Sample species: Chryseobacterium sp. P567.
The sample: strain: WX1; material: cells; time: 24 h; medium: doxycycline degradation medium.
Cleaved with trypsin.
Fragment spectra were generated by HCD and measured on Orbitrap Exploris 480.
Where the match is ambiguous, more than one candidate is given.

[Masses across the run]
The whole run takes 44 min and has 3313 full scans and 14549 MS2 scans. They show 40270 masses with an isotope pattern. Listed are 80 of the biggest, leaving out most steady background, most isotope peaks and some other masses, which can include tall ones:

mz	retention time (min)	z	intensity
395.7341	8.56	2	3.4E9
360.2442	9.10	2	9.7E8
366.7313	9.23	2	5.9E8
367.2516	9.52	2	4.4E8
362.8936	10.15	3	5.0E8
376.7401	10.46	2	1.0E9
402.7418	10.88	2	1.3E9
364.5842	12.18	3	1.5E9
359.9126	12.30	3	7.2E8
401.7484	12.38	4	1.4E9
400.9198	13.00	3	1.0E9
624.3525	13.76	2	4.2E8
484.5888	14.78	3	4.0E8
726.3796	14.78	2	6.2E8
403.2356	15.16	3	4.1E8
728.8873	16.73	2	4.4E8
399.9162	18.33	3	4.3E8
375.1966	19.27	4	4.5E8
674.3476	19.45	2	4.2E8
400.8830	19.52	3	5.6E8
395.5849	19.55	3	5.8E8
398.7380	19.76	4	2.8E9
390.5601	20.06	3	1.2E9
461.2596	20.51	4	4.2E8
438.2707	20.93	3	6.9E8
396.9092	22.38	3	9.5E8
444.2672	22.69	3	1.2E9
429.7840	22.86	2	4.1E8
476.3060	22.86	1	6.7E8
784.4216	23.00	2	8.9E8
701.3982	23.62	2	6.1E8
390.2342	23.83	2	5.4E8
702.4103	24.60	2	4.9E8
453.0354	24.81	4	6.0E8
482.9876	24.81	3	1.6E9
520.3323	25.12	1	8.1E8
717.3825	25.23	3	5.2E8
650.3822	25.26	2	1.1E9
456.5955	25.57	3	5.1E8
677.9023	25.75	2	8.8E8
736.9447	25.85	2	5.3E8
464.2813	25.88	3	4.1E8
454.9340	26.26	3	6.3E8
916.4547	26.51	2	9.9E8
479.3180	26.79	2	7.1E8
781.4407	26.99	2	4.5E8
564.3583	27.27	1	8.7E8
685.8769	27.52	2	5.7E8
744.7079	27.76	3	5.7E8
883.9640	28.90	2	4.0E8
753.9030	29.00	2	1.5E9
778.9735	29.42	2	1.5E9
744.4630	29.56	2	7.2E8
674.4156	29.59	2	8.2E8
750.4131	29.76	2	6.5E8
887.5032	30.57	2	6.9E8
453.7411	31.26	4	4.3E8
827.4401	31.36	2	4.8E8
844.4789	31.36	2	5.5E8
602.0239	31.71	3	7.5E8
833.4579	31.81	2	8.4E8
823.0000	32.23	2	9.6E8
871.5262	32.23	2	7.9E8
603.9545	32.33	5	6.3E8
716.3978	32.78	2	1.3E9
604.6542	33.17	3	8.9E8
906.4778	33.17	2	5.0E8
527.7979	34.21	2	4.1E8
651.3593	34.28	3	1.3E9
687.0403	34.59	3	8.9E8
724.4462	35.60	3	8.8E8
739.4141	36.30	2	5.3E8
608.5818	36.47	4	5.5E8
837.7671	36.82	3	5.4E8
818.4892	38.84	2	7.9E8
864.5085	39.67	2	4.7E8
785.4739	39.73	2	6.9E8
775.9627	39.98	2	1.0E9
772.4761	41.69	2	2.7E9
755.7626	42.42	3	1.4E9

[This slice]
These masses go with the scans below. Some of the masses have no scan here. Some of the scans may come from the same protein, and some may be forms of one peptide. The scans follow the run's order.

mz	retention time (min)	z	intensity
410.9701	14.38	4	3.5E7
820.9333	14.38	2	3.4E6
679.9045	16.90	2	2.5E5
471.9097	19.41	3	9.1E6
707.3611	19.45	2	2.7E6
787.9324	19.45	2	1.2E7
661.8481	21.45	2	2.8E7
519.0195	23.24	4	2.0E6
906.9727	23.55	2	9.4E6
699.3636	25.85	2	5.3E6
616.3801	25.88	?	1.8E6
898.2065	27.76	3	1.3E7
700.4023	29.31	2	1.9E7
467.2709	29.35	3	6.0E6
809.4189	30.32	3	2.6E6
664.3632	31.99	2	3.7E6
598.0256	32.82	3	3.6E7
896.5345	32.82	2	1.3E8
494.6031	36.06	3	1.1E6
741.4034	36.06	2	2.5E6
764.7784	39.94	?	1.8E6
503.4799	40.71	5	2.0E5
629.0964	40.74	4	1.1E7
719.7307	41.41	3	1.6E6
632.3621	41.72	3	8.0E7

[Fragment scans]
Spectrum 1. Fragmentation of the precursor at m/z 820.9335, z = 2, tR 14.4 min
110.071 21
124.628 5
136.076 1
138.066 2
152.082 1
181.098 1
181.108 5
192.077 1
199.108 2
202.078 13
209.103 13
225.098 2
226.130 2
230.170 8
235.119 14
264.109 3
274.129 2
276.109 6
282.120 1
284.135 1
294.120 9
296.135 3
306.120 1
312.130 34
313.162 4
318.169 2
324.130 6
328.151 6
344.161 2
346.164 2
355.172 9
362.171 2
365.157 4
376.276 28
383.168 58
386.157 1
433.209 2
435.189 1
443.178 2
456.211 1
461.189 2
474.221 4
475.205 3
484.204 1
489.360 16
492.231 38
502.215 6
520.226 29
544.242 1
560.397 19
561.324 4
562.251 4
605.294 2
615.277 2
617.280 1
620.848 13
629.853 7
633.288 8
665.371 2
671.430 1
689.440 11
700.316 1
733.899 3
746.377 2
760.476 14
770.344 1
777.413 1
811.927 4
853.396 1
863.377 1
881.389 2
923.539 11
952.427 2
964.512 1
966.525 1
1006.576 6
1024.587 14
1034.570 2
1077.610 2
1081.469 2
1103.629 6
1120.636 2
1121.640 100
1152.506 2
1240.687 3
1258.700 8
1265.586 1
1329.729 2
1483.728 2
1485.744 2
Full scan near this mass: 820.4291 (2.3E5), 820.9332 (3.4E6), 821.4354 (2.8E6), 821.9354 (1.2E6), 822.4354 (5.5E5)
Fragment ions: {"376.28": "y1+ +K(tmt)", "489.36": "y2+ +I", "560.40": "y3+ +A", "689.44": "y4+ +E", "760.48": "y5+ +A", "923.54": "y6+ +Y", "1024.59": "y7+ +T", "1121.64": "y8+ +P", "561.32": "y8++", "1258.70": "y9+ +H", "629.85": "y9++", "1329.73": "y10+ +A", "665.37": "y10++", "733.90": "y11++ +H", "777.41": "y12++ +S", "312.13": "b3+ +SSH", "383.17": "b4+ +A", "520.23": "b5+ +H", "617.28": "b6+ +P", "881.39": "b8+ +TY", "952.43": "b9+ +A", "1081.47": "b10+ +E", "1152.51": "b11+ +A", "1265.59": "b12+ +I", "671.43": "y4-H2O+", "1006.58": "y7-H2O+", "1103.63": "y8-H2O+", "1240.69": "y9-H2O+", "620.85": "y9-H2O++", "294.12": "b3-H2O+", "365.16": "b4-H2O+", "502.22": "b5-H2O+", "700.32": "b7-H2O+", "863.38": "b8-H2O+", "284.14": "a3+", "355.17": "a4+", "492.23": "a5+", "853.40": "a8+", "811.93": "precursor-H2O++", "181.10": "internal PT-H2O", "181.11": "internal HA-CO", "199.11": "internal PT", "209.10": "internal HA", "225.10": "internal SH", "235.12": "internal HP", "296.14": "internal SHA", "344.16": "internal PTY-H2O", "346.16": "internal HAH", "362.17": "internal PTY", "433.21": "internal PTYA", "435.19": "internal YAEA", "562.25": "internal PTYAE", "633.29": "internal PTYAEA", "110.07": "immonium H", "136.08": "immonium Y", "230.17": "cleaved tag"}
Sequence: SSHAHPTYAEAIK(tmt) [confident, 99%]
Source protein: Dihydrolipoyl dehydrogenase (lpdA, A0A411DQB5, Chryseobacterium indologenes)

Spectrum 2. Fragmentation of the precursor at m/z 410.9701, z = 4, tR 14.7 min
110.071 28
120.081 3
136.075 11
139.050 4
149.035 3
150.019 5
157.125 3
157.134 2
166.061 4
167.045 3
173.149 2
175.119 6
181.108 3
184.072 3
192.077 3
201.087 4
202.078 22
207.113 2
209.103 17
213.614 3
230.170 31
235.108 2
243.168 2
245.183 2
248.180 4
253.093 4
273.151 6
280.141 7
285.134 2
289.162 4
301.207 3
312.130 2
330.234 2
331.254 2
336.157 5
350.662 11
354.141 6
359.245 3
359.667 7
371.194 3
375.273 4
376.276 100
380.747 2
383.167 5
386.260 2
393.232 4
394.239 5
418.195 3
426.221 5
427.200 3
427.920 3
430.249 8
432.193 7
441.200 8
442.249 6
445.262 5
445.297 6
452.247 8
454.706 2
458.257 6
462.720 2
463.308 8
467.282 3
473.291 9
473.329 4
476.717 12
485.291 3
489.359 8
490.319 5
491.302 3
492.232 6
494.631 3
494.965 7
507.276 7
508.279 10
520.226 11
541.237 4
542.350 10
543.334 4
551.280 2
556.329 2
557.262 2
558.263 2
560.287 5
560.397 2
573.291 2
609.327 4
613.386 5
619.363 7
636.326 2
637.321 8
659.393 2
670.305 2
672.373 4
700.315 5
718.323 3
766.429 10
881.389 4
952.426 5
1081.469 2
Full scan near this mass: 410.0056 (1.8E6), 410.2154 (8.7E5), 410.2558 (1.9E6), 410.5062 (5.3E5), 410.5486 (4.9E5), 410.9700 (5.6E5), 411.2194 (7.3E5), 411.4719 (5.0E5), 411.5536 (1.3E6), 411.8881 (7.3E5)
Same neutral mass as scan 1, in a different charge state and at about the same time. Recurring here: that scan's b4+, b5+, b8+, b9+, b10+, y1+, y2+ and y3+.
Fragment ions: {"376.28": "y1+ +K(tmt)", "489.36": "y2+ +I", "245.18": "y2++", "560.40": "y3+ +A", "312.13": "b3+ +SSH", "383.17": "b4+ +A", "520.23": "b5+ +H", "718.32": "b7+ +PT", "359.67": "b7++", "881.39": "b8+ +Y", "441.20": "b8++", "952.43": "b9+ +A", "476.72": "b9++", "1081.47": "b10+ +E", "541.24": "b10++", "359.25": "y1-NH3+", "700.32": "b7-H2O+", "350.66": "b7-H2O++", "432.19": "b8-H2O++", "492.23": "a5+", "336.16": "internal TYA", "110.07": "immonium H", "136.08": "immonium Y", "230.17": "cleaved tag"}
Sequence: SSHAHPTYAEAIK(tmt) [confident, 99%]
Source protein: Dihydrolipoyl dehydrogenase (lpdA, A0A411DQB5, Chryseobacterium indologenes)

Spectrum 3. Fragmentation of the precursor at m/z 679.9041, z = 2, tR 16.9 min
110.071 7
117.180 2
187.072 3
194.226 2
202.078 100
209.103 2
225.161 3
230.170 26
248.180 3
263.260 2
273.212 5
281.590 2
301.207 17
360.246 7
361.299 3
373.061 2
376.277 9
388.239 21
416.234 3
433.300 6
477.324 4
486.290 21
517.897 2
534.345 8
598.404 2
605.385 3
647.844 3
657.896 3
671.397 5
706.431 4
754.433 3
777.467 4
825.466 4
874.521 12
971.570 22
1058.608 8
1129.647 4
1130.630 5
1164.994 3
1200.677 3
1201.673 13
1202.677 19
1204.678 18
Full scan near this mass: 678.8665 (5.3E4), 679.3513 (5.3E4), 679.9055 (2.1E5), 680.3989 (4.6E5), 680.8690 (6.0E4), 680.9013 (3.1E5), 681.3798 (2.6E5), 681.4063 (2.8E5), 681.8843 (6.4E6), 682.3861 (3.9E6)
Fragment ions: {"376.28": "y1+ +K(tmt)", "433.30": "y2+ +G", "534.35": "y3+ +T", "605.39": "y4+ +A", "706.43": "y5+ +T", "777.47": "y6+ +A", "874.52": "y7+ +P", "971.57": "y8+ +P", "486.29": "y8++", "1058.61": "y9+ +S", "301.21": "b1+ +(tmt)-A", "388.24": "b2+ +S", "754.43": "b6+", "825.47": "b7+ +A", "273.21": "a1+", "360.25": "a2+", "671.40": "precursor-NH3++", "230.17": "cleaved tag"}
Sequence: (tmt)-ASPPATATGK(tmt) [confident, 99%]
Source protein: DUF2911 domain-containing protein (EU348_02765, A0A411DID1, Chryseobacterium indologenes)

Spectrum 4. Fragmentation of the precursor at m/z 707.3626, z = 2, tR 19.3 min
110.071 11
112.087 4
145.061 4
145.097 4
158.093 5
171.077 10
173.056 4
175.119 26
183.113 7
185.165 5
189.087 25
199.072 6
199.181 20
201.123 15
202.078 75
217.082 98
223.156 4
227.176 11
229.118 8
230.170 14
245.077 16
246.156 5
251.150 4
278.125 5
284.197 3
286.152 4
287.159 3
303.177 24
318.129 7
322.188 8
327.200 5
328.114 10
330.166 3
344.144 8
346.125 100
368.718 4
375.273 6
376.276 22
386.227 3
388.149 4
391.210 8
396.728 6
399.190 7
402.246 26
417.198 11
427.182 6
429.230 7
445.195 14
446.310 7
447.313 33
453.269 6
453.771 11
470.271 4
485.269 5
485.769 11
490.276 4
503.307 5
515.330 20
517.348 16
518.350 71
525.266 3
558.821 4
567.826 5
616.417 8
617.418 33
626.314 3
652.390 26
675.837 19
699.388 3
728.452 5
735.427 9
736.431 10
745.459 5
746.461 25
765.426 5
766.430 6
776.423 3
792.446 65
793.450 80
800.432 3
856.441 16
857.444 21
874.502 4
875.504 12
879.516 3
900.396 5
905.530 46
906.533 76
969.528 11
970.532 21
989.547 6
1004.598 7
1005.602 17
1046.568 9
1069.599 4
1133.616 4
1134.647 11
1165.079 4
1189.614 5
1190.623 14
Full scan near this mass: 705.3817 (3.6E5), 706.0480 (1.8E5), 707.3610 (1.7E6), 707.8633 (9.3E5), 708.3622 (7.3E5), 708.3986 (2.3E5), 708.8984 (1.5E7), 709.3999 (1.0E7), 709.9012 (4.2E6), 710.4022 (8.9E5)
Fragment ions: {"175.12": "y1+ +R", "246.16": "y2+ +A", "303.18": "y3+ +G", "402.25": "y4+ +V", "515.33": "y5+ +I", "652.39": "y6+ +H", "856.44": "y8+ +GM(ox)", "969.53": "y9+ +L", "485.27": "y9++", "217.08": "b2+ +TD", "346.13": "b3+ +E", "445.20": "b4+ +V", "158.09": "y1-NH3+", "286.15": "y3-NH3+", "735.43": "y7-CH4SO+", "792.45": "y8-CH4SO+", "905.53": "y9-CH4SO+", "453.27": "y9-CH4SO++", "1004.60": "y10-CH4SO+", "199.07": "b2-H2O+", "328.11": "b3-H2O+", "427.18": "b4-H2O+", "189.09": "a2+", "318.13": "a3+", "417.20": "a4+", "344.14": "internal DEV", "110.07": "immonium H", "112.09": "immonium R-NH3"}
Sequence: TDEVLGM(ox)HIVGAR [confident, 99%]
Source protein: Dihydrolipoyl dehydrogenase (lpdA, A0A411DQB5, Chryseobacterium indologenes)

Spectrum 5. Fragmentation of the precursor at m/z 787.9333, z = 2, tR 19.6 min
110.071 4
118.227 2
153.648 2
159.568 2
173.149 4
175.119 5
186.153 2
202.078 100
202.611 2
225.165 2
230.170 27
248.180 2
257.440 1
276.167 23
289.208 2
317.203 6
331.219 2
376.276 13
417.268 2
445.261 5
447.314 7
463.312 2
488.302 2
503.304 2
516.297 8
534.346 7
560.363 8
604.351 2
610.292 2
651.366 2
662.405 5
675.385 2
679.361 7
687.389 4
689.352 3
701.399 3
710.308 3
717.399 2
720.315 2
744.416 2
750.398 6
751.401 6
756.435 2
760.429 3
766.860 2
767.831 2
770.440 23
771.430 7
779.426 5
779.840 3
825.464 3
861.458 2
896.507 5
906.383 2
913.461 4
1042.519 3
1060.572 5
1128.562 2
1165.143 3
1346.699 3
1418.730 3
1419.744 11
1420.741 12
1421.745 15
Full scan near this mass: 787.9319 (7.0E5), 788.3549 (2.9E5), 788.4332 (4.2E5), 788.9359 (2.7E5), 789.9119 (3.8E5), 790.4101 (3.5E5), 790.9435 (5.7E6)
Fragment ions: {"376.28": "y1+ +K(tmt)", "447.31": "y2+ +A", "534.35": "y3+ +S", "662.41": "y4+ +Q", "825.46": "y5+ +Y", "896.51": "y6+ +A", "317.20": "b1+ +(tmt)-S", "445.26": "b2+ +Q", "516.30": "b3+ +A", "679.36": "b4+ +Y", "750.40": "b5+ +A", "913.46": "b6+ +Y", "1128.56": "b8+ +QS", "289.21": "a1+", "417.27": "a2+", "488.30": "a3+", "651.37": "a4+", "779.43": "precursor-NH3++", "230.17": "cleaved tag"}
Sequence: (tmt)-SQAYAYQSAK(tmt) [confident, 99%]
Source protein: Uncharacterized protein (SAMN05421785_10169, A0A1N7JRP3, Chryseobacterium gambrini)

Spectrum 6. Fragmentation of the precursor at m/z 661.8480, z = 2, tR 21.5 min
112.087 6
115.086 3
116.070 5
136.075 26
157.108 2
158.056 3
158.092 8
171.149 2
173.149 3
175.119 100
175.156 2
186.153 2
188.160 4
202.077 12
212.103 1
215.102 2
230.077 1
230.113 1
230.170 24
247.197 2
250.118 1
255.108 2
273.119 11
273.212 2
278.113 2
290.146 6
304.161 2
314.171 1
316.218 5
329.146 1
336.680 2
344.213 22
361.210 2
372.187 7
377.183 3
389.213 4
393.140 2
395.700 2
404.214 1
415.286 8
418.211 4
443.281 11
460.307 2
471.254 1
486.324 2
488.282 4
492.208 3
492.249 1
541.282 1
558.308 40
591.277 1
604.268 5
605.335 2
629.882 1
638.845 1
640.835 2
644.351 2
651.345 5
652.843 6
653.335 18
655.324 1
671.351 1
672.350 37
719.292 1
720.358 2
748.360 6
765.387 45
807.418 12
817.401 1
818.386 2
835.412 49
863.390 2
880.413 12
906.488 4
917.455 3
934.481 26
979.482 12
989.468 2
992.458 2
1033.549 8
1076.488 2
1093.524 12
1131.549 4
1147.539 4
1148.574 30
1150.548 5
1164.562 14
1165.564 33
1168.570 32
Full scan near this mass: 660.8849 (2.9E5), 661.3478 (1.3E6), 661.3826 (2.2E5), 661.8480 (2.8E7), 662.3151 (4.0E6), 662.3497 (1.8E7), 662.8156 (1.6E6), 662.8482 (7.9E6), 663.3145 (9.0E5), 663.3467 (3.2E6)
Fragment ions: {"175.12": "y1+ +R", "290.15": "y2+ +D", "389.21": "y3+ +V", "488.28": "y4+ +V", "651.35": "y5+ +Y", "765.39": "y6+ +N", "880.41": "y7+ +D", "979.48": "y8+ +V", "344.21": "b1+ +(tmt)-N", "443.28": "b2+ +V", "558.31": "b3+ +D", "672.35": "b4+ +N", "835.41": "b5+ +Y", "934.48": "b6+ +V", "1033.55": "b7+ +V", "1148.57": "b8+ +D", "157.11": "y1-H2O+", "158.09": "y1-NH3+", "273.12": "y2-NH3+", "372.19": "y3-NH3+", "471.25": "y4-NH3+", "748.36": "y6-NH3+", "863.39": "y7-NH3+", "541.28": "b3-NH3+", "655.32": "b4-NH3+", "817.40": "b5-H2O+", "818.39": "b5-NH3+", "917.46": "b6-NH3+", "1131.55": "b8-NH3+", "316.22": "a1+", "415.29": "a2+", "644.35": "a4+", "807.42": "a5+", "906.49": "a6+", "652.84": "precursor-H2O++", "653.34": "precursor-NH3++", "215.10": "internal VD", "230.08": "internal DN", "250.12": "internal NY-CO", "278.11": "internal NY", "314.17": "internal VVD", "329.15": "internal VDN", "377.18": "internal NYV", "393.14": "internal DNY", "492.21": "internal VDNY", "112.09": "immonium R-NH3", "136.08": "immonium Y", "230.17": "cleaved tag"}
Sequence: (tmt)-NVDNYVVDR [confident, 99%]
Source protein: Patatin (EU348_19140, A0A411DS57, Chryseobacterium indologenes)

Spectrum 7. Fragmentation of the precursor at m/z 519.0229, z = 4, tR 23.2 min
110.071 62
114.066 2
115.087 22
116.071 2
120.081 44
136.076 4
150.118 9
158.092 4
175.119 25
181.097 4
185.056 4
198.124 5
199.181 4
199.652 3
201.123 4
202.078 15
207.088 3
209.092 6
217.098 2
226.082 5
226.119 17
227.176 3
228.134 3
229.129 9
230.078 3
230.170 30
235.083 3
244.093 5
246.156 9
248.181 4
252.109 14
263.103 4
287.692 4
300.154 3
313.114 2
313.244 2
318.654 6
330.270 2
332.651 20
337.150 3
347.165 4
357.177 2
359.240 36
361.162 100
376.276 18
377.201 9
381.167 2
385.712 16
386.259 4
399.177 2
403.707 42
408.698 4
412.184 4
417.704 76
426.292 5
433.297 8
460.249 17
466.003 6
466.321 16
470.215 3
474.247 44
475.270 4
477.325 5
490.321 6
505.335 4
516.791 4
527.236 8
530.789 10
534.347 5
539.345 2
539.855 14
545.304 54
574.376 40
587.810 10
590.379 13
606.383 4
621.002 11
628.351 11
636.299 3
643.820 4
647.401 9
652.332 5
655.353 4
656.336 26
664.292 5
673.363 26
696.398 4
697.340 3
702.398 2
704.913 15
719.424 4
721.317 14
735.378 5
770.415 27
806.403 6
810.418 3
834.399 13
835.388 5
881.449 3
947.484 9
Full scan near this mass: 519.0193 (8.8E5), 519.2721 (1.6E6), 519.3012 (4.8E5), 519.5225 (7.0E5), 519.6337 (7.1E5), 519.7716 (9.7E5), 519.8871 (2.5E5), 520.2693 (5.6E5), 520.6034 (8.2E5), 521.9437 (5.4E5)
Fragment ions: {"175.12": "y1+ +R", "246.16": "y2+ +A", "359.24": "y3+ +I", "545.30": "y5+ +AD", "673.36": "y6+ +Q", "770.42": "y7+ +P", "385.71": "y7++", "252.11": "b2+ +HN", "399.18": "b3+ +F", "470.22": "b4+ +A", "527.24": "b5+ +G", "664.29": "b6+ +H", "332.65": "b6++", "721.32": "b7+ +G", "361.16": "b7++", "834.40": "b8+ +I", "417.70": "b8++", "947.48": "b9+ +I", "474.25": "b9++", "530.79": "b10++ +I", "587.81": "b11++ +N", "652.33": "b12++ +E", "158.09": "y1-NH3+", "229.13": "y2-NH3+", "655.35": "y6-H2O+", "656.34": "y6-NH3+", "377.20": "y7-NH3++", "881.45": "y8-H2O+", "235.08": "b2-NH3+", "381.17": "b3-H2O+", "408.70": "b8-H2O++", "643.82": "b12-NH3++", "636.30": "a6+", "806.40": "a8+", "198.12": "internal PQ-CO", "199.18": "internal II-CO", "226.08": "internal NE-H2O", "226.12": "internal PQ", "227.18": "internal II", "228.13": "internal IN", "244.09": "internal NE", "300.15": "internal ADI", "357.18": "internal INE", "412.18": "internal PQAD", "110.07": "immonium H", "120.08": "immonium F"}
Sequence: HNFAGHGIIINEPQADIAR [confident, 99%]
Source protein: Dihydrolipoyl dehydrogenase (lpdA, A0A411DQB5, Chryseobacterium indologenes)

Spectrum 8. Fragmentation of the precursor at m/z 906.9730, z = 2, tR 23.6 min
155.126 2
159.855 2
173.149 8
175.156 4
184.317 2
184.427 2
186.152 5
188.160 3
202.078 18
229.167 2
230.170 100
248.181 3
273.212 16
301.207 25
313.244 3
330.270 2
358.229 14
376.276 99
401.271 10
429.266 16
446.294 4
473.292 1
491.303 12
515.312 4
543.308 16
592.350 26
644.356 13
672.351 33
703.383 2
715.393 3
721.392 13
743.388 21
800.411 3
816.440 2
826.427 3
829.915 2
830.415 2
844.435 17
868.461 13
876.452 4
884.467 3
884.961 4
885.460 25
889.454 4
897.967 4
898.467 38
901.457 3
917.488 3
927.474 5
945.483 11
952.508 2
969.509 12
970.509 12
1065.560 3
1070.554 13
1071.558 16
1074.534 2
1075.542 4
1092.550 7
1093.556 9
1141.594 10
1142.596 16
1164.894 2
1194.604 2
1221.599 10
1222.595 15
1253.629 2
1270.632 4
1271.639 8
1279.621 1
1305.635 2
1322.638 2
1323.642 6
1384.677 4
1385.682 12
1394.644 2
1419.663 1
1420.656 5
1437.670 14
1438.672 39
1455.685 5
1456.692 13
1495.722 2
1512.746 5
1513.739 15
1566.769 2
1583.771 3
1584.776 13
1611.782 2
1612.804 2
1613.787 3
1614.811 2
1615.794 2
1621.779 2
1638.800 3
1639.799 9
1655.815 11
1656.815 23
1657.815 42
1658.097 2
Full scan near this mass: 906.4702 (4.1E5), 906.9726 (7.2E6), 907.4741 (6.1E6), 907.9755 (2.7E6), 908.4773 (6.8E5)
Fragment ions: {"376.28": "y1+ +K(tmt)", "491.30": "y2+ +D", "592.35": "y3+ +T", "721.39": "y4+ +E", "868.46": "y5+ +F", "969.51": "y6+ +T", "1070.55": "y7+ +T", "1141.59": "y8+ +A", "1270.63": "y9+ +E", "1384.68": "y10+ +N", "1512.75": "y12+ +GA", "301.21": "b1+ +(tmt)-A", "358.23": "b2+ +G", "429.27": "b3+ +A", "543.31": "b4+ +N", "672.35": "b5+ +E", "743.39": "b6+ +A", "844.44": "b7+ +T", "945.48": "b8+ +T", "1092.55": "b9+ +F", "1221.60": "b10+ +E", "1322.64": "b11+ +T", "1437.67": "b12+ +D", "473.29": "y2-H2O+", "703.38": "y4-H2O+", "1495.72": "y12-NH3+", "826.43": "b7-H2O+", "927.47": "b8-H2O+", "1074.53": "b9-H2O+", "1419.66": "b12-H2O+", "273.21": "a1+", "401.27": "a3+", "515.31": "a4+", "644.36": "a5+", "715.39": "a6+", "816.44": "a7+", "917.49": "a8+", "897.97": "precursor-H2O++", "898.47": "precursor-NH3++", "230.17": "cleaved tag", "970.51": "y6+ 13C", "1071.56": "y7+ 13C", "1093.56": "b9+ 13C"}
Sequence: (tmt)-AGANEATTFETDK(tmt) [confident, 99%]
Source protein: DUF2911 domain-containing protein (EU348_02765, A0A411DID1, Chryseobacterium indologenes)

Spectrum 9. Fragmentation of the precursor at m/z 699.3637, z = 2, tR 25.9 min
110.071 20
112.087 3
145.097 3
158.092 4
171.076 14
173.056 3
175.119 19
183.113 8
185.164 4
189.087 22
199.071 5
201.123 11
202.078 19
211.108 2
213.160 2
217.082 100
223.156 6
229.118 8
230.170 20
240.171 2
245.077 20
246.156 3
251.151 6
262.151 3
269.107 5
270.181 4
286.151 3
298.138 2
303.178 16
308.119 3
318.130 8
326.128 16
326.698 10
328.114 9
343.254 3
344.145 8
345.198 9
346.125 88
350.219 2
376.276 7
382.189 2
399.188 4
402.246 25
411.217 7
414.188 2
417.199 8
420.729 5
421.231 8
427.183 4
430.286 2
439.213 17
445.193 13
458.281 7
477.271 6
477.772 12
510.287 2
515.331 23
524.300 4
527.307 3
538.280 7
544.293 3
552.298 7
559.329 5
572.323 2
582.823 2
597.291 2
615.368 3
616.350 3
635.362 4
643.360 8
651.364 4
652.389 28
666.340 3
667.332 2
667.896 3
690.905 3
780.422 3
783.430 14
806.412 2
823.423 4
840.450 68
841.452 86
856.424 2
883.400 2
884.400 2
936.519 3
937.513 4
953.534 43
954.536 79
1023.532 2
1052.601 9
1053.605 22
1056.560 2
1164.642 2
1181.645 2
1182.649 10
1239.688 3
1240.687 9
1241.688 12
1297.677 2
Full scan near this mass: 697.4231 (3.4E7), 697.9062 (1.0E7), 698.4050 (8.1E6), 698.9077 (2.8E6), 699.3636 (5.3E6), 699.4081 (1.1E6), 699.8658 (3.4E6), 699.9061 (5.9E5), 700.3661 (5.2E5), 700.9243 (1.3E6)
Relative to scan 4, this peptide measures about 16.00 Da lighter. Shared peaks include scan 4's b3+, b4+, y1+, y2+, y3+, y4+, y5+ and y6+. Shifted by that mass, divided by the ion's charge: that scan's y8+ to 840.45, y9+ to 953.53, y9++ to 477.27.
Fragment ions: {"175.12": "y1+ +R", "246.16": "y2+ +A", "303.18": "y3+ +G", "402.25": "y4+ +V", "515.33": "y5+ +I", "652.39": "y6+ +H", "326.70": "y6++", "783.43": "y7+ +M", "840.45": "y8+ +G", "420.73": "y8++", "953.53": "y9+ +L", "477.27": "y9++", "1052.60": "y10+ +V", "1181.65": "y11+ +E", "217.08": "b2+ +TD", "346.13": "b3+ +E", "445.19": "b4+ +V", "883.40": "b8+", "158.09": "y1-NH3+", "286.15": "y3-NH3+", "635.36": "y6-NH3+", "823.42": "y8-NH3+", "199.07": "b2-H2O+", "328.11": "b3-H2O+", "427.18": "b4-H2O+", "597.29": "b6-H2O+", "189.09": "a2+", "318.13": "a3+", "417.20": "a4+", "185.16": "internal VL-CO", "201.12": "internal EV-CO", "211.11": "internal EV-H2O", "213.16": "internal VL", "223.16": "internal HI-CO", "229.12": "internal EV", "245.08": "internal DE", "251.15": "internal HI", "269.11": "internal MH", "270.18": "internal VLG", "326.13": "internal GMH", "344.15": "internal DEV", "350.22": "internal HIV", "382.19": "internal MHI", "439.21": "internal LGMH", "110.07": "immonium H", "112.09": "immonium R-NH3", "884.40": "b8+ 13C"}
Sequence: TDEVLGMHIVGAR [confident, 99%]
Source protein: Dihydrolipoyl dehydrogenase (lpdA, A0A411DQB5, Chryseobacterium indologenes)

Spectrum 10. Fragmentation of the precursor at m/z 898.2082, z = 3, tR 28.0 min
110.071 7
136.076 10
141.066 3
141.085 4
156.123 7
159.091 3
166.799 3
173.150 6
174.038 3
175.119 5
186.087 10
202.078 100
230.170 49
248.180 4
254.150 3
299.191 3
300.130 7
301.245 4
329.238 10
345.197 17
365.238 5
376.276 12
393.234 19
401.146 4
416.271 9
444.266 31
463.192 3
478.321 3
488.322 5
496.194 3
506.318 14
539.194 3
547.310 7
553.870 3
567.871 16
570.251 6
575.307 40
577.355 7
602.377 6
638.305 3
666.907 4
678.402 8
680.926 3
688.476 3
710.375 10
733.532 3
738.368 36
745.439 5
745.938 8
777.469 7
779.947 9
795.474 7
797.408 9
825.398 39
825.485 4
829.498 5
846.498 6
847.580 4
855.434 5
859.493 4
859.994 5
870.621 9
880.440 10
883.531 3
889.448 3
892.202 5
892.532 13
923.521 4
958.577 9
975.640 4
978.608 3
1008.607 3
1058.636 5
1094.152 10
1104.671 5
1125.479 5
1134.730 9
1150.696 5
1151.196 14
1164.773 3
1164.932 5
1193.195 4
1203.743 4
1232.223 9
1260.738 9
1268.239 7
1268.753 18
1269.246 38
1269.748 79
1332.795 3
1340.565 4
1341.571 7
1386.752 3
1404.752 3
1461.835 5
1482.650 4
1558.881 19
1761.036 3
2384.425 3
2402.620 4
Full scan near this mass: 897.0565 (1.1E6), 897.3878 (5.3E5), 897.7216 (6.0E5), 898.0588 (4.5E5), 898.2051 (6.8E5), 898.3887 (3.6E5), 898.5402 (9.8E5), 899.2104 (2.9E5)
Fragment ions: {"376.28": "y1+ +K(tmt)", "733.53": "y2+ +K(tmt)", "847.58": "y3+ +N", "975.64": "y4+ +Q", "488.32": "y4++", "1104.67": "y5+ +E", "1203.74": "y6+ +V", "602.38": "y6++", "1332.80": "y7+ +E", "1461.84": "y8+ +E", "1558.88": "y9+ +P", "779.95": "y9++", "958.58": "y10++ +K(tmt)", "1058.64": "y12++ +TV", "1094.15": "y13++ +A", "1150.70": "y14++ +I", "393.23": "b1+ +(tmt)-Y", "506.32": "b2+ +I", "577.36": "b3+ +A", "678.40": "b4+ +T", "777.47": "b5+ +V", "1134.73": "b6+ +K(tmt)", "567.87": "b6++", "745.44": "b9++ +PEE", "859.49": "b11++ +VE", "923.52": "b12++ +Q", "365.24": "a1+", "478.32": "a2+", "892.20": "precursor-H2O+++", "892.53": "precursor-NH3+++", "136.08": "immonium Y", "230.17": "cleaved tag", "745.94": "b9++ 13C", "859.99": "b11++ 13C"}
Sequence: (tmt)-YIATVK(tmt)PEEVEQNK(tmt)K(tmt) [confident, 99%]
Source protein: Uncharacterized protein (SAMN05421785_10169, A0A1N7JRP3, Chryseobacterium gambrini)

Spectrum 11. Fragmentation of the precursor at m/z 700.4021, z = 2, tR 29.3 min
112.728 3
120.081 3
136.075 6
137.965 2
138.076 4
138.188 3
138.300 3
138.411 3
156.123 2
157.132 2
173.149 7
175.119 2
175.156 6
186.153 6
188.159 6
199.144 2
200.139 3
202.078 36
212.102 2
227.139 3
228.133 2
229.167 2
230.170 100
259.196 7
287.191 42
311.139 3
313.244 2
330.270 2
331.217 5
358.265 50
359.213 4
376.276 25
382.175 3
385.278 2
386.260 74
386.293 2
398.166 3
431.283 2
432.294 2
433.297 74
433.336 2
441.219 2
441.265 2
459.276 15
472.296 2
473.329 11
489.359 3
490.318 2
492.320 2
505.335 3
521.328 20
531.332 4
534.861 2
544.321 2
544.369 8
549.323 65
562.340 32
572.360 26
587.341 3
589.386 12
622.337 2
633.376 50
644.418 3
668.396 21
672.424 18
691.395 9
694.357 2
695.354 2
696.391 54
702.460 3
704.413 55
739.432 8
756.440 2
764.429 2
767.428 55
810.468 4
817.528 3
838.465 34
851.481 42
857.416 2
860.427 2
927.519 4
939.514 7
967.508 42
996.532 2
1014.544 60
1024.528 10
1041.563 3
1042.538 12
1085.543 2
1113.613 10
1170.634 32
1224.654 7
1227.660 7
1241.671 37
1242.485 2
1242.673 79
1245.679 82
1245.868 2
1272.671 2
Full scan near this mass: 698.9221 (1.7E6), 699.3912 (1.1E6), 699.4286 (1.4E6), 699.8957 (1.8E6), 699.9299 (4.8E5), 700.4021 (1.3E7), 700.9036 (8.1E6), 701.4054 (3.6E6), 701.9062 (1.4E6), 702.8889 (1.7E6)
Fragment ions: {"376.28": "y1+ +K(tmt)", "433.30": "y2+ +G", "562.34": "y3+ +E", "633.38": "y4+ +A", "704.41": "y5+ +A", "851.48": "y6+ +F", "1014.54": "y7+ +Y", "1113.61": "y8+ +V", "287.19": "b1+ +(tmt)-G", "386.26": "b2+ +V", "549.32": "b3+ +Y", "696.39": "b4+ +F", "767.43": "b5+ +A", "838.47": "b6+ +A", "967.51": "b7+ +E", "1024.53": "b8+ +G", "996.53": "y7-H2O+", "259.20": "a1+", "358.27": "a2+", "521.33": "a3+", "668.40": "a4+", "739.43": "a5+", "810.47": "a6+", "939.51": "a7+", "691.40": "precursor-H2O++", "311.14": "internal YF", "382.18": "internal YFA", "120.08": "immonium F", "136.08": "immonium Y", "230.17": "cleaved tag"}
Sequence: (tmt)-GVYFAAEGK(tmt) [confident, 99%]
Source protein: Patatin (EU348_19140, A0A411DS57, Chryseobacterium indologenes)

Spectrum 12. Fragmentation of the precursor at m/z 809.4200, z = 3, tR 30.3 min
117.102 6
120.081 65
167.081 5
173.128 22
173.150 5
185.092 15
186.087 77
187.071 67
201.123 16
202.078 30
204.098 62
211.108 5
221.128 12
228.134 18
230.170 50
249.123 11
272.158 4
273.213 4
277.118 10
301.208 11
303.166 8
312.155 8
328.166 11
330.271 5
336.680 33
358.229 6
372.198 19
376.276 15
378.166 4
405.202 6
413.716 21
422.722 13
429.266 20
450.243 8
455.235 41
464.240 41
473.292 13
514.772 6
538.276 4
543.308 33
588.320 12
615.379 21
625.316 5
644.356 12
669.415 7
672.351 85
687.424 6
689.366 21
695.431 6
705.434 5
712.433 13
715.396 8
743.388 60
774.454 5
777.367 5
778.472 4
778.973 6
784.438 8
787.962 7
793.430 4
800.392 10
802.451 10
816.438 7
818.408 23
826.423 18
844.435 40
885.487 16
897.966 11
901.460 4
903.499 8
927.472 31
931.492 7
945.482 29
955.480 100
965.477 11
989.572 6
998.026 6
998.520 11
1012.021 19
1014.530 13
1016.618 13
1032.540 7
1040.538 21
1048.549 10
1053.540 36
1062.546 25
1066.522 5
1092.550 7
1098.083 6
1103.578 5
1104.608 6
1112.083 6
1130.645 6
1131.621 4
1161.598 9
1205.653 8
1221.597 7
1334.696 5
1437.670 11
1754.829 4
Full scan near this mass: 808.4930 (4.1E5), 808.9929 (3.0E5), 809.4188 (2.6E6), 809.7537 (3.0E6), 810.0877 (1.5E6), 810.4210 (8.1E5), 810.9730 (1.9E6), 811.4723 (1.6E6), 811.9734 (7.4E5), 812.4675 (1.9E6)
Compared with scan 8, this peptide measures about 613.31 Da heavier. The peaks in common include that scan's b4+, b5+, b6+, b7+, b8+, b9+, b10+ and b12+. Shifted by that mass: that scan's y2+ to 1104.61 (y8+ here), y3+ to 1205.65 (y9+ here), y4+ to 1334.70 (y10+ here).
Fragment ions: {"204.10": "y2+ +QG", "303.17": "y3+ +V", "1104.61": "y8+", "1205.65": "y9+ +T", "1334.70": "y10+ +E", "301.21": "b1+ +(tmt)-A", "358.23": "b2+ +G", "429.27": "b3+ +A", "543.31": "b4+ +N", "672.35": "b5+ +E", "743.39": "b6+ +A", "844.44": "b7+ +T", "945.48": "b8+ +T", "1092.55": "b9+ +F", "1221.60": "b10+ +E", "1437.67": "b12+ +TD", "897.97": "b13++ +K(tmt)", "955.48": "b14++ +D", "1012.02": "b15++ +I", "1062.55": "b16++ +T", "1112.08": "b17++ +V", "186.09": "y2-H2O+", "187.07": "y2-NH3+", "826.42": "b7-H2O+", "927.47": "b8-H2O+", "1053.54": "b16-H2O++", "273.21": "a1+", "644.36": "a5+", "715.40": "a6+", "816.44": "a7+", "173.13": "internal TV-CO", "201.12": "internal TV", "221.13": "internal TF-CO", "228.13": "internal VQ", "249.12": "internal TF", "277.12": "internal FE", "378.17": "internal TFE", "473.29": "internal DK(tmt)", "588.32": "internal DK(tmt)D", "687.42": "internal K(tmt)DIT", "689.37": "internal TDK(tmt)D", "120.08": "immonium F", "230.17": "cleaved tag"}
Sequence: (tmt)-AGANEATTFETDK(tmt)DITVQG [leaning, 65%]; or (tmt)-AGANEATTFETDK(tmt)DLTVQG [doubtful, 35%]
Source protein: DUF2911 domain-containing protein (EU348_02765, A0A411DID1, Chryseobacterium indologenes)

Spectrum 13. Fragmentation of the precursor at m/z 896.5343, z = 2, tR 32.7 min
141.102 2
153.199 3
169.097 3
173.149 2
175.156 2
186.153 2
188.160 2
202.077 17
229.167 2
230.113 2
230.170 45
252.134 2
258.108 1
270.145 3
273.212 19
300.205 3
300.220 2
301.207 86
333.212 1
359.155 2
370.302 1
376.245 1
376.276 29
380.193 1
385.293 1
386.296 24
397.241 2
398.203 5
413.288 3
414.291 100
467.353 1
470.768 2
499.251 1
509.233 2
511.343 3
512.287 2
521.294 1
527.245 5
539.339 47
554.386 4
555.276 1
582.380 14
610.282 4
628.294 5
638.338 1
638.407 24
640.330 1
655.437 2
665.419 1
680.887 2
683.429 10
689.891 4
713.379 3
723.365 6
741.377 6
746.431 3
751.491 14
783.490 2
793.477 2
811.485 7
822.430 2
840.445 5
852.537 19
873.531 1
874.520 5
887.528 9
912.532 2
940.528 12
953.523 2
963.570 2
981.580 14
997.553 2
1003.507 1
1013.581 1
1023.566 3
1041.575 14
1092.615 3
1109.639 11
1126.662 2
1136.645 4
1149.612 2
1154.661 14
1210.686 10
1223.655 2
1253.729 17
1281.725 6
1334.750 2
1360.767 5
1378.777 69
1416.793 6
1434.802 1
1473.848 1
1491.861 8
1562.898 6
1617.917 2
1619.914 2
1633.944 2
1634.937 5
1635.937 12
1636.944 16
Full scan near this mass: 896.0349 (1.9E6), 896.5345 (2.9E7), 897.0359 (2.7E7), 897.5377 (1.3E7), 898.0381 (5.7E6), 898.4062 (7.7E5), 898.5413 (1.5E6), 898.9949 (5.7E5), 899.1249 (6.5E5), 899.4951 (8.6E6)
Fragment ions: {"376.28": "y1+ +K(tmt)", "539.34": "y2+ +Y", "638.41": "y3+ +V", "751.49": "y4+ +L", "852.54": "y5+ +T", "981.58": "y6+ +E", "1109.64": "y7+ +Q", "1210.69": "y8+ +T", "1281.73": "y9+ +A", "1378.78": "y10+ +P", "689.89": "y10++", "1491.86": "y11+ +L", "746.43": "y11++", "301.21": "b1+ +(tmt)-A", "414.29": "b2+ +L", "511.34": "b3+ +P", "582.38": "b4+ +A", "683.43": "b5+ +T", "811.49": "b6+ +Q", "940.53": "b7+ +E", "1041.58": "b8+ +T", "1154.66": "b9+ +L", "1253.73": "b10+ +V", "1416.79": "b11+ +Y", "963.57": "y6-H2O+", "1092.62": "y7-NH3+", "1360.77": "y10-H2O+", "680.89": "y10-H2O++", "1473.85": "y11-H2O+", "665.42": "b5-H2O+", "793.48": "b6-H2O+", "1023.57": "b8-H2O+", "1136.65": "b9-H2O+", "273.21": "a1+", "386.30": "a2+", "554.39": "a4+", "655.44": "a5+", "783.49": "a6+", "912.53": "a7+", "1013.58": "a8+", "1126.66": "a9+", "887.53": "precursor-H2O++", "141.10": "internal PA-CO", "169.10": "internal PA", "230.11": "internal TQ", "252.13": "internal PAT-H2O", "258.11": "internal QE", "270.15": "internal PAT", "359.16": "internal TQE", "398.20": "internal PATQ", "527.25": "internal PATQE", "628.29": "internal PATQET", "230.17": "cleaved tag"}
Sequence: (tmt)-ALPATQETLVYK(tmt) [confident, 99%]
Source protein: DUF2911 domain-containing protein (EU348_02765, A0A411DID1, Chryseobacterium indologenes)

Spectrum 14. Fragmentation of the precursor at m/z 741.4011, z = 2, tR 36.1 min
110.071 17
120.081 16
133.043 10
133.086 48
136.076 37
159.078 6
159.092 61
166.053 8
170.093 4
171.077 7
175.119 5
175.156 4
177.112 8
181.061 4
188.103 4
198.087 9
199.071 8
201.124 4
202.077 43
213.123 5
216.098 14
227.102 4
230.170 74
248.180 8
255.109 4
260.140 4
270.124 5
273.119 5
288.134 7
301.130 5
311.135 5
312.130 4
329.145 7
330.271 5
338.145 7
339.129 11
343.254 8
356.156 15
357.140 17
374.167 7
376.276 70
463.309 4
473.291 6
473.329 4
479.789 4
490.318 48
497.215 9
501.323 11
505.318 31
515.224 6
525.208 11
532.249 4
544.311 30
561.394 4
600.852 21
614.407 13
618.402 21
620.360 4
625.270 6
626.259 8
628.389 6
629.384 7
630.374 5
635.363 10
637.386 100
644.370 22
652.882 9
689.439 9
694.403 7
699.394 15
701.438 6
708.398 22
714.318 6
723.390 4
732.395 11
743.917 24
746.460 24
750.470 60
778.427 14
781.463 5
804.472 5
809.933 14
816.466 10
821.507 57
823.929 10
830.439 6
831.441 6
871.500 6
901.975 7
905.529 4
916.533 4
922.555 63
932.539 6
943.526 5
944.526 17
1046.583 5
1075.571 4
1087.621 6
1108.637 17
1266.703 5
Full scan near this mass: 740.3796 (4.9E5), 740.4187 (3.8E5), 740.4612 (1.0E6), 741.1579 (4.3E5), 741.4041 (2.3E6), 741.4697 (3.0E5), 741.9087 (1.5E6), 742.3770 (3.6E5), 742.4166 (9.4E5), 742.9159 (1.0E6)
Fragment ions: {"376.28": "y1+ +K(tmt)", "490.32": "y2+ +N", "637.39": "y3+ +F", "750.47": "y4+ +I", "821.51": "y5+ +A", "922.56": "y6+ +T", "1108.64": "y7+ +W", "1266.70": "y9+ +GT", "216.10": "b2+ +QS", "273.12": "b3+ +G", "374.17": "b4+ +T", "473.29": "y2-NH3+", "620.36": "y3-NH3+", "905.53": "y6-NH3+", "198.09": "b2-H2O+", "199.07": "b2-NH3+", "255.11": "b3-H2O+", "356.16": "b4-H2O+", "357.14": "b4-NH3+", "714.32": "b7-H2O+", "188.10": "a2+", "732.40": "precursor-H2O++", "159.08": "internal GT", "260.14": "internal TW-CO", "270.12": "internal TW-H2O", "288.13": "internal TW", "120.08": "immonium F", "159.09": "immonium W", "230.17": "cleaved tag"}
Sequence: QSGTWTAIFNK(tmt) [confident, 99%]
Source protein: DUF2911 domain-containing protein (EU348_02765, A0A411DID1, Chryseobacterium indologenes)

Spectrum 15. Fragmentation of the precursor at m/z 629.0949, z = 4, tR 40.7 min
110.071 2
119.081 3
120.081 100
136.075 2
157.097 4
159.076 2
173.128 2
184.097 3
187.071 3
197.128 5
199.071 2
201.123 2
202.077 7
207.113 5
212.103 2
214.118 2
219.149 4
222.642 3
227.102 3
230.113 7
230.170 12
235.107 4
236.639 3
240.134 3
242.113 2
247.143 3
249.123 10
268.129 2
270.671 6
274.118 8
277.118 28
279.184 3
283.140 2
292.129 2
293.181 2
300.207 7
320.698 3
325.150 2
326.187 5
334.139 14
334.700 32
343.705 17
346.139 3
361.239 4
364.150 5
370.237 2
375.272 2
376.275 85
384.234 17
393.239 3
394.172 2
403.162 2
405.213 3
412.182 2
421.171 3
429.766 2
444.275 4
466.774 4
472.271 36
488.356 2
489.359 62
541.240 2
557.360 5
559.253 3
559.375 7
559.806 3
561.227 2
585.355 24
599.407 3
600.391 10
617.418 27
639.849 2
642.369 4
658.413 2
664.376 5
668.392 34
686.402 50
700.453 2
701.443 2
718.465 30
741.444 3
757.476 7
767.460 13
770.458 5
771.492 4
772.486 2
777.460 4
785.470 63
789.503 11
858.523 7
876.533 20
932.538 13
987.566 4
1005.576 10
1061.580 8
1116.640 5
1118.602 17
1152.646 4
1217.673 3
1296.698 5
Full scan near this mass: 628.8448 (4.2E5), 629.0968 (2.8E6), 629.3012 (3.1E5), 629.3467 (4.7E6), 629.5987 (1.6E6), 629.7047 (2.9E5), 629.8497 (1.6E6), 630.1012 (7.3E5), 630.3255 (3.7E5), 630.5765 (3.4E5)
Fragment ions: {"376.28": "y1+ +K(tmt)", "489.36": "y2+ +I", "617.42": "y3+ +Q", "718.47": "y4+ +T", "789.50": "y5+ +A", "876.53": "y6+ +S", "1005.58": "y7+ +E", "1152.65": "y8+ +F", "1296.70": "y10+ +GS", "472.27": "b2+ +(tmt)-NQ", "585.36": "b3+ +I", "686.40": "b4+ +T", "785.47": "b5+ +V", "932.54": "b6+ +F", "1061.58": "b7+ +E", "1118.60": "b8+ +G", "1217.67": "b9+ +V", "599.41": "y3-H2O+", "600.39": "y3-NH3+", "700.45": "y4-H2O+", "701.44": "y4-NH3+", "771.49": "y5-H2O+", "858.52": "y6-H2O+", "429.77": "y6-H2O++", "987.57": "y7-H2O+", "639.85": "y10-H2O++", "668.39": "b4-H2O+", "767.46": "b5-H2O+", "444.28": "a2+", "557.36": "a3+", "757.48": "a5+", "157.10": "internal GV", "159.08": "internal SA", "173.13": "internal TV-CO", "187.07": "internal EG", "201.12": "internal TV", "207.11": "internal SF-CO", "212.10": "internal TQ-H2O", "214.12": "internal GVG", "219.15": "internal VF-CO", "230.11": "internal TQ", "235.11": "internal SF", "247.14": "internal VF", "249.12": "internal FE-CO", "274.12": "internal GSF-H2O", "277.12": "internal FE", "292.13": "internal GSF", "334.14": "internal FEG", "346.14": "internal SFE-H2O", "364.15": "internal SFE", "421.17": "internal GSFE", "120.08": "immonium F", "230.17": "cleaved tag"}
Sequence: (tmt)-NQITVFEGVGSFESATQIK(tmt) [confident, 99%]
Source protein: Dihydrolipoyl dehydrogenase (lpdA, A0A411DQB5, Chryseobacterium indologenes)

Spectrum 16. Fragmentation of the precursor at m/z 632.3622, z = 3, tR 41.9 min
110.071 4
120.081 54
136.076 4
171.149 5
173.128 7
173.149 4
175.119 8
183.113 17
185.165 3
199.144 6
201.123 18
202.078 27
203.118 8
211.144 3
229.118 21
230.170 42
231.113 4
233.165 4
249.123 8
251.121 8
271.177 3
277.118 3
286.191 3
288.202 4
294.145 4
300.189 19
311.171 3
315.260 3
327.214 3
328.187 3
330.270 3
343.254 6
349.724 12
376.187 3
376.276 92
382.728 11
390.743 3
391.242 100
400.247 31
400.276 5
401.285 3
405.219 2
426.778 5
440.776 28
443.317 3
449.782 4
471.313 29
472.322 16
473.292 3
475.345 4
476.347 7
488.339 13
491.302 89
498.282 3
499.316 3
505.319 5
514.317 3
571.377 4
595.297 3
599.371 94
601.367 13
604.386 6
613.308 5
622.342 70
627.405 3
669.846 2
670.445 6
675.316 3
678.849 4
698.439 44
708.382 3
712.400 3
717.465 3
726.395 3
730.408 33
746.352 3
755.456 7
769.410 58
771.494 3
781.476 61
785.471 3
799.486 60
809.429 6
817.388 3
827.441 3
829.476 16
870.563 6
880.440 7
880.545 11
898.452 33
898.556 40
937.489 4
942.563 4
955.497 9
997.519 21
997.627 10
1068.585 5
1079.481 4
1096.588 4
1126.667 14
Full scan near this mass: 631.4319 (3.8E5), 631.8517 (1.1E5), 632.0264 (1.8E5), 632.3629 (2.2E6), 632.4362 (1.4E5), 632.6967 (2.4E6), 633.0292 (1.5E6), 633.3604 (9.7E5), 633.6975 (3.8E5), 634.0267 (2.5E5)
Fragment ions: {"376.28": "y1+ +K(tmt)", "491.30": "y2+ +D", "622.34": "y3+ +M", "769.41": "y4+ +F", "898.45": "y5+ +E", "997.52": "y6+ +V", "1096.59": "y7+ +V", "343.25": "b1+ +(tmt)-L", "400.28": "b2+ +G", "471.31": "b3+ +A", "599.37": "b4+ +Q", "698.44": "b5+ +V", "799.49": "b6+ +T", "898.56": "b7+ +V", "997.63": "b8+ +V", "1126.67": "b9+ +E", "473.29": "y2-H2O+", "880.44": "y5-H2O+", "781.48": "b6-H2O+", "880.55": "b7-H2O+", "315.26": "a1+", "443.32": "a3+", "571.38": "a4+", "670.45": "a5+", "771.49": "a6+", "870.56": "a7+", "171.15": "internal VV-CO", "173.13": "internal VT-CO", "183.11": "internal VT-H2O", "199.14": "internal VV", "201.12": "internal VT", "229.12": "internal VE", "249.12": "internal EF-CO", "277.12": "internal EF", "300.19": "internal VTV", "328.19": "internal VVE", "376.19": "internal VEF", "120.08": "immonium F", "230.17": "cleaved tag"}
Sequence: (tmt)-LGAQVTVVEFMDK(tmt) [confident, 99%]
Source protein: Dihydrolipoyl dehydrogenase (lpdA, A0A411DQB5, Chryseobacterium indologenes)

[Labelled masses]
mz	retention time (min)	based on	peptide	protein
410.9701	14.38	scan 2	SSHAHPTYAEAIK(tmt)	lpdA
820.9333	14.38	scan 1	SSHAHPTYAEAIK(tmt)	lpdA
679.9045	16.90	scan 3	(tmt)-ASPPATATGK(tmt)	DUF2911 domain-containing protein (A0A411DID1)
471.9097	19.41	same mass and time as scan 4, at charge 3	TDEVLGM(ox)HIVGAR	lpdA
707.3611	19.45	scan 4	TDEVLGM(ox)HIVGAR	lpdA
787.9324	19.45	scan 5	(tmt)-SQAYAYQSAK(tmt)	Uncharacterized protein (A0A1N7JRP3)
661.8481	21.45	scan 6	(tmt)-NVDNYVVDR	Patatin (A0A411DS57)
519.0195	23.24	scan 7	HNFAGHGIIINEPQADIAR	lpdA
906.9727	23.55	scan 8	(tmt)-AGANEATTFETDK(tmt)	DUF2911 domain-containing protein (A0A411DID1)
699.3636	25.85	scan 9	TDEVLGMHIVGAR	lpdA
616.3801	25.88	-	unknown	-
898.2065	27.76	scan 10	(tmt)-YIATVK(tmt)PEEVEQNK(tmt)K(tmt)	Uncharacterized protein (A0A1N7JRP3)
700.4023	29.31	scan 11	(tmt)-GVYFAAEGK(tmt)	Patatin (A0A411DS57)
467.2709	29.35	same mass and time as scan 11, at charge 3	(tmt)-GVYFAAEGK(tmt)	Patatin (A0A411DS57)
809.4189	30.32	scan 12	(tmt)-AGANEATTFETDK(tmt)DITVQG (I or L uncertain)	DUF2911 domain-containing protein (A0A411DID1)
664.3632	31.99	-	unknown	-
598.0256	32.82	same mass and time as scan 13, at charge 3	(tmt)-ALPATQETLVYK(tmt)	DUF2911 domain-containing protein (A0A411DID1)
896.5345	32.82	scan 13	(tmt)-ALPATQETLVYK(tmt)	DUF2911 domain-containing protein (A0A411DID1)
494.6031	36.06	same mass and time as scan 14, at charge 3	QSGTWTAIFNK(tmt)	DUF2911 domain-containing protein (A0A411DID1)
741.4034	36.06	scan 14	QSGTWTAIFNK(tmt)	DUF2911 domain-containing protein (A0A411DID1)
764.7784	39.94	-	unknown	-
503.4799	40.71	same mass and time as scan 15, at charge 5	(tmt)-NQITVFEGVGSFESATQIK(tmt)	lpdA
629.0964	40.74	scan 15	(tmt)-NQITVFEGVGSFESATQIK(tmt)	lpdA
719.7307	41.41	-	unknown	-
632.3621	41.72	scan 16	(tmt)-LGAQVTVVEFMDK(tmt)	lpdA

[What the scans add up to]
- Scans 1, 2, 4, 7, 9, 15 and 16: 5 peptides of Dihydrolipoyl dehydrogenase (lpdA, A0A411DQB5, Chryseobacterium indologenes). These scans cover residues 65-83, 106-124, 196-208, 405-417 and 441-453 of its 467 residues.
- Scans 3, 8, 12, 13 and 14: 5 peptides of DUF2911 domain-containing protein (EU348_02765, A0A411DID1, Chryseobacterium indologenes). These scans cover residues 30-39, 72-90, 106-116 and 141-152 of its 172 residues.
- Scans 5 and 10: 2 peptides of Uncharacterized protein (SAMN05421785_10169, A0A1N7JRP3, Chryseobacterium gambrini). These scans cover residues 105-114 and 126-140 of its 187 residues.
- Scans 6 and 11: 2 peptides of Patatin (EU348_19140, A0A411DS57, Chryseobacterium indologenes). These scans cover residues 477-485 and 550-558 of its 719 residues.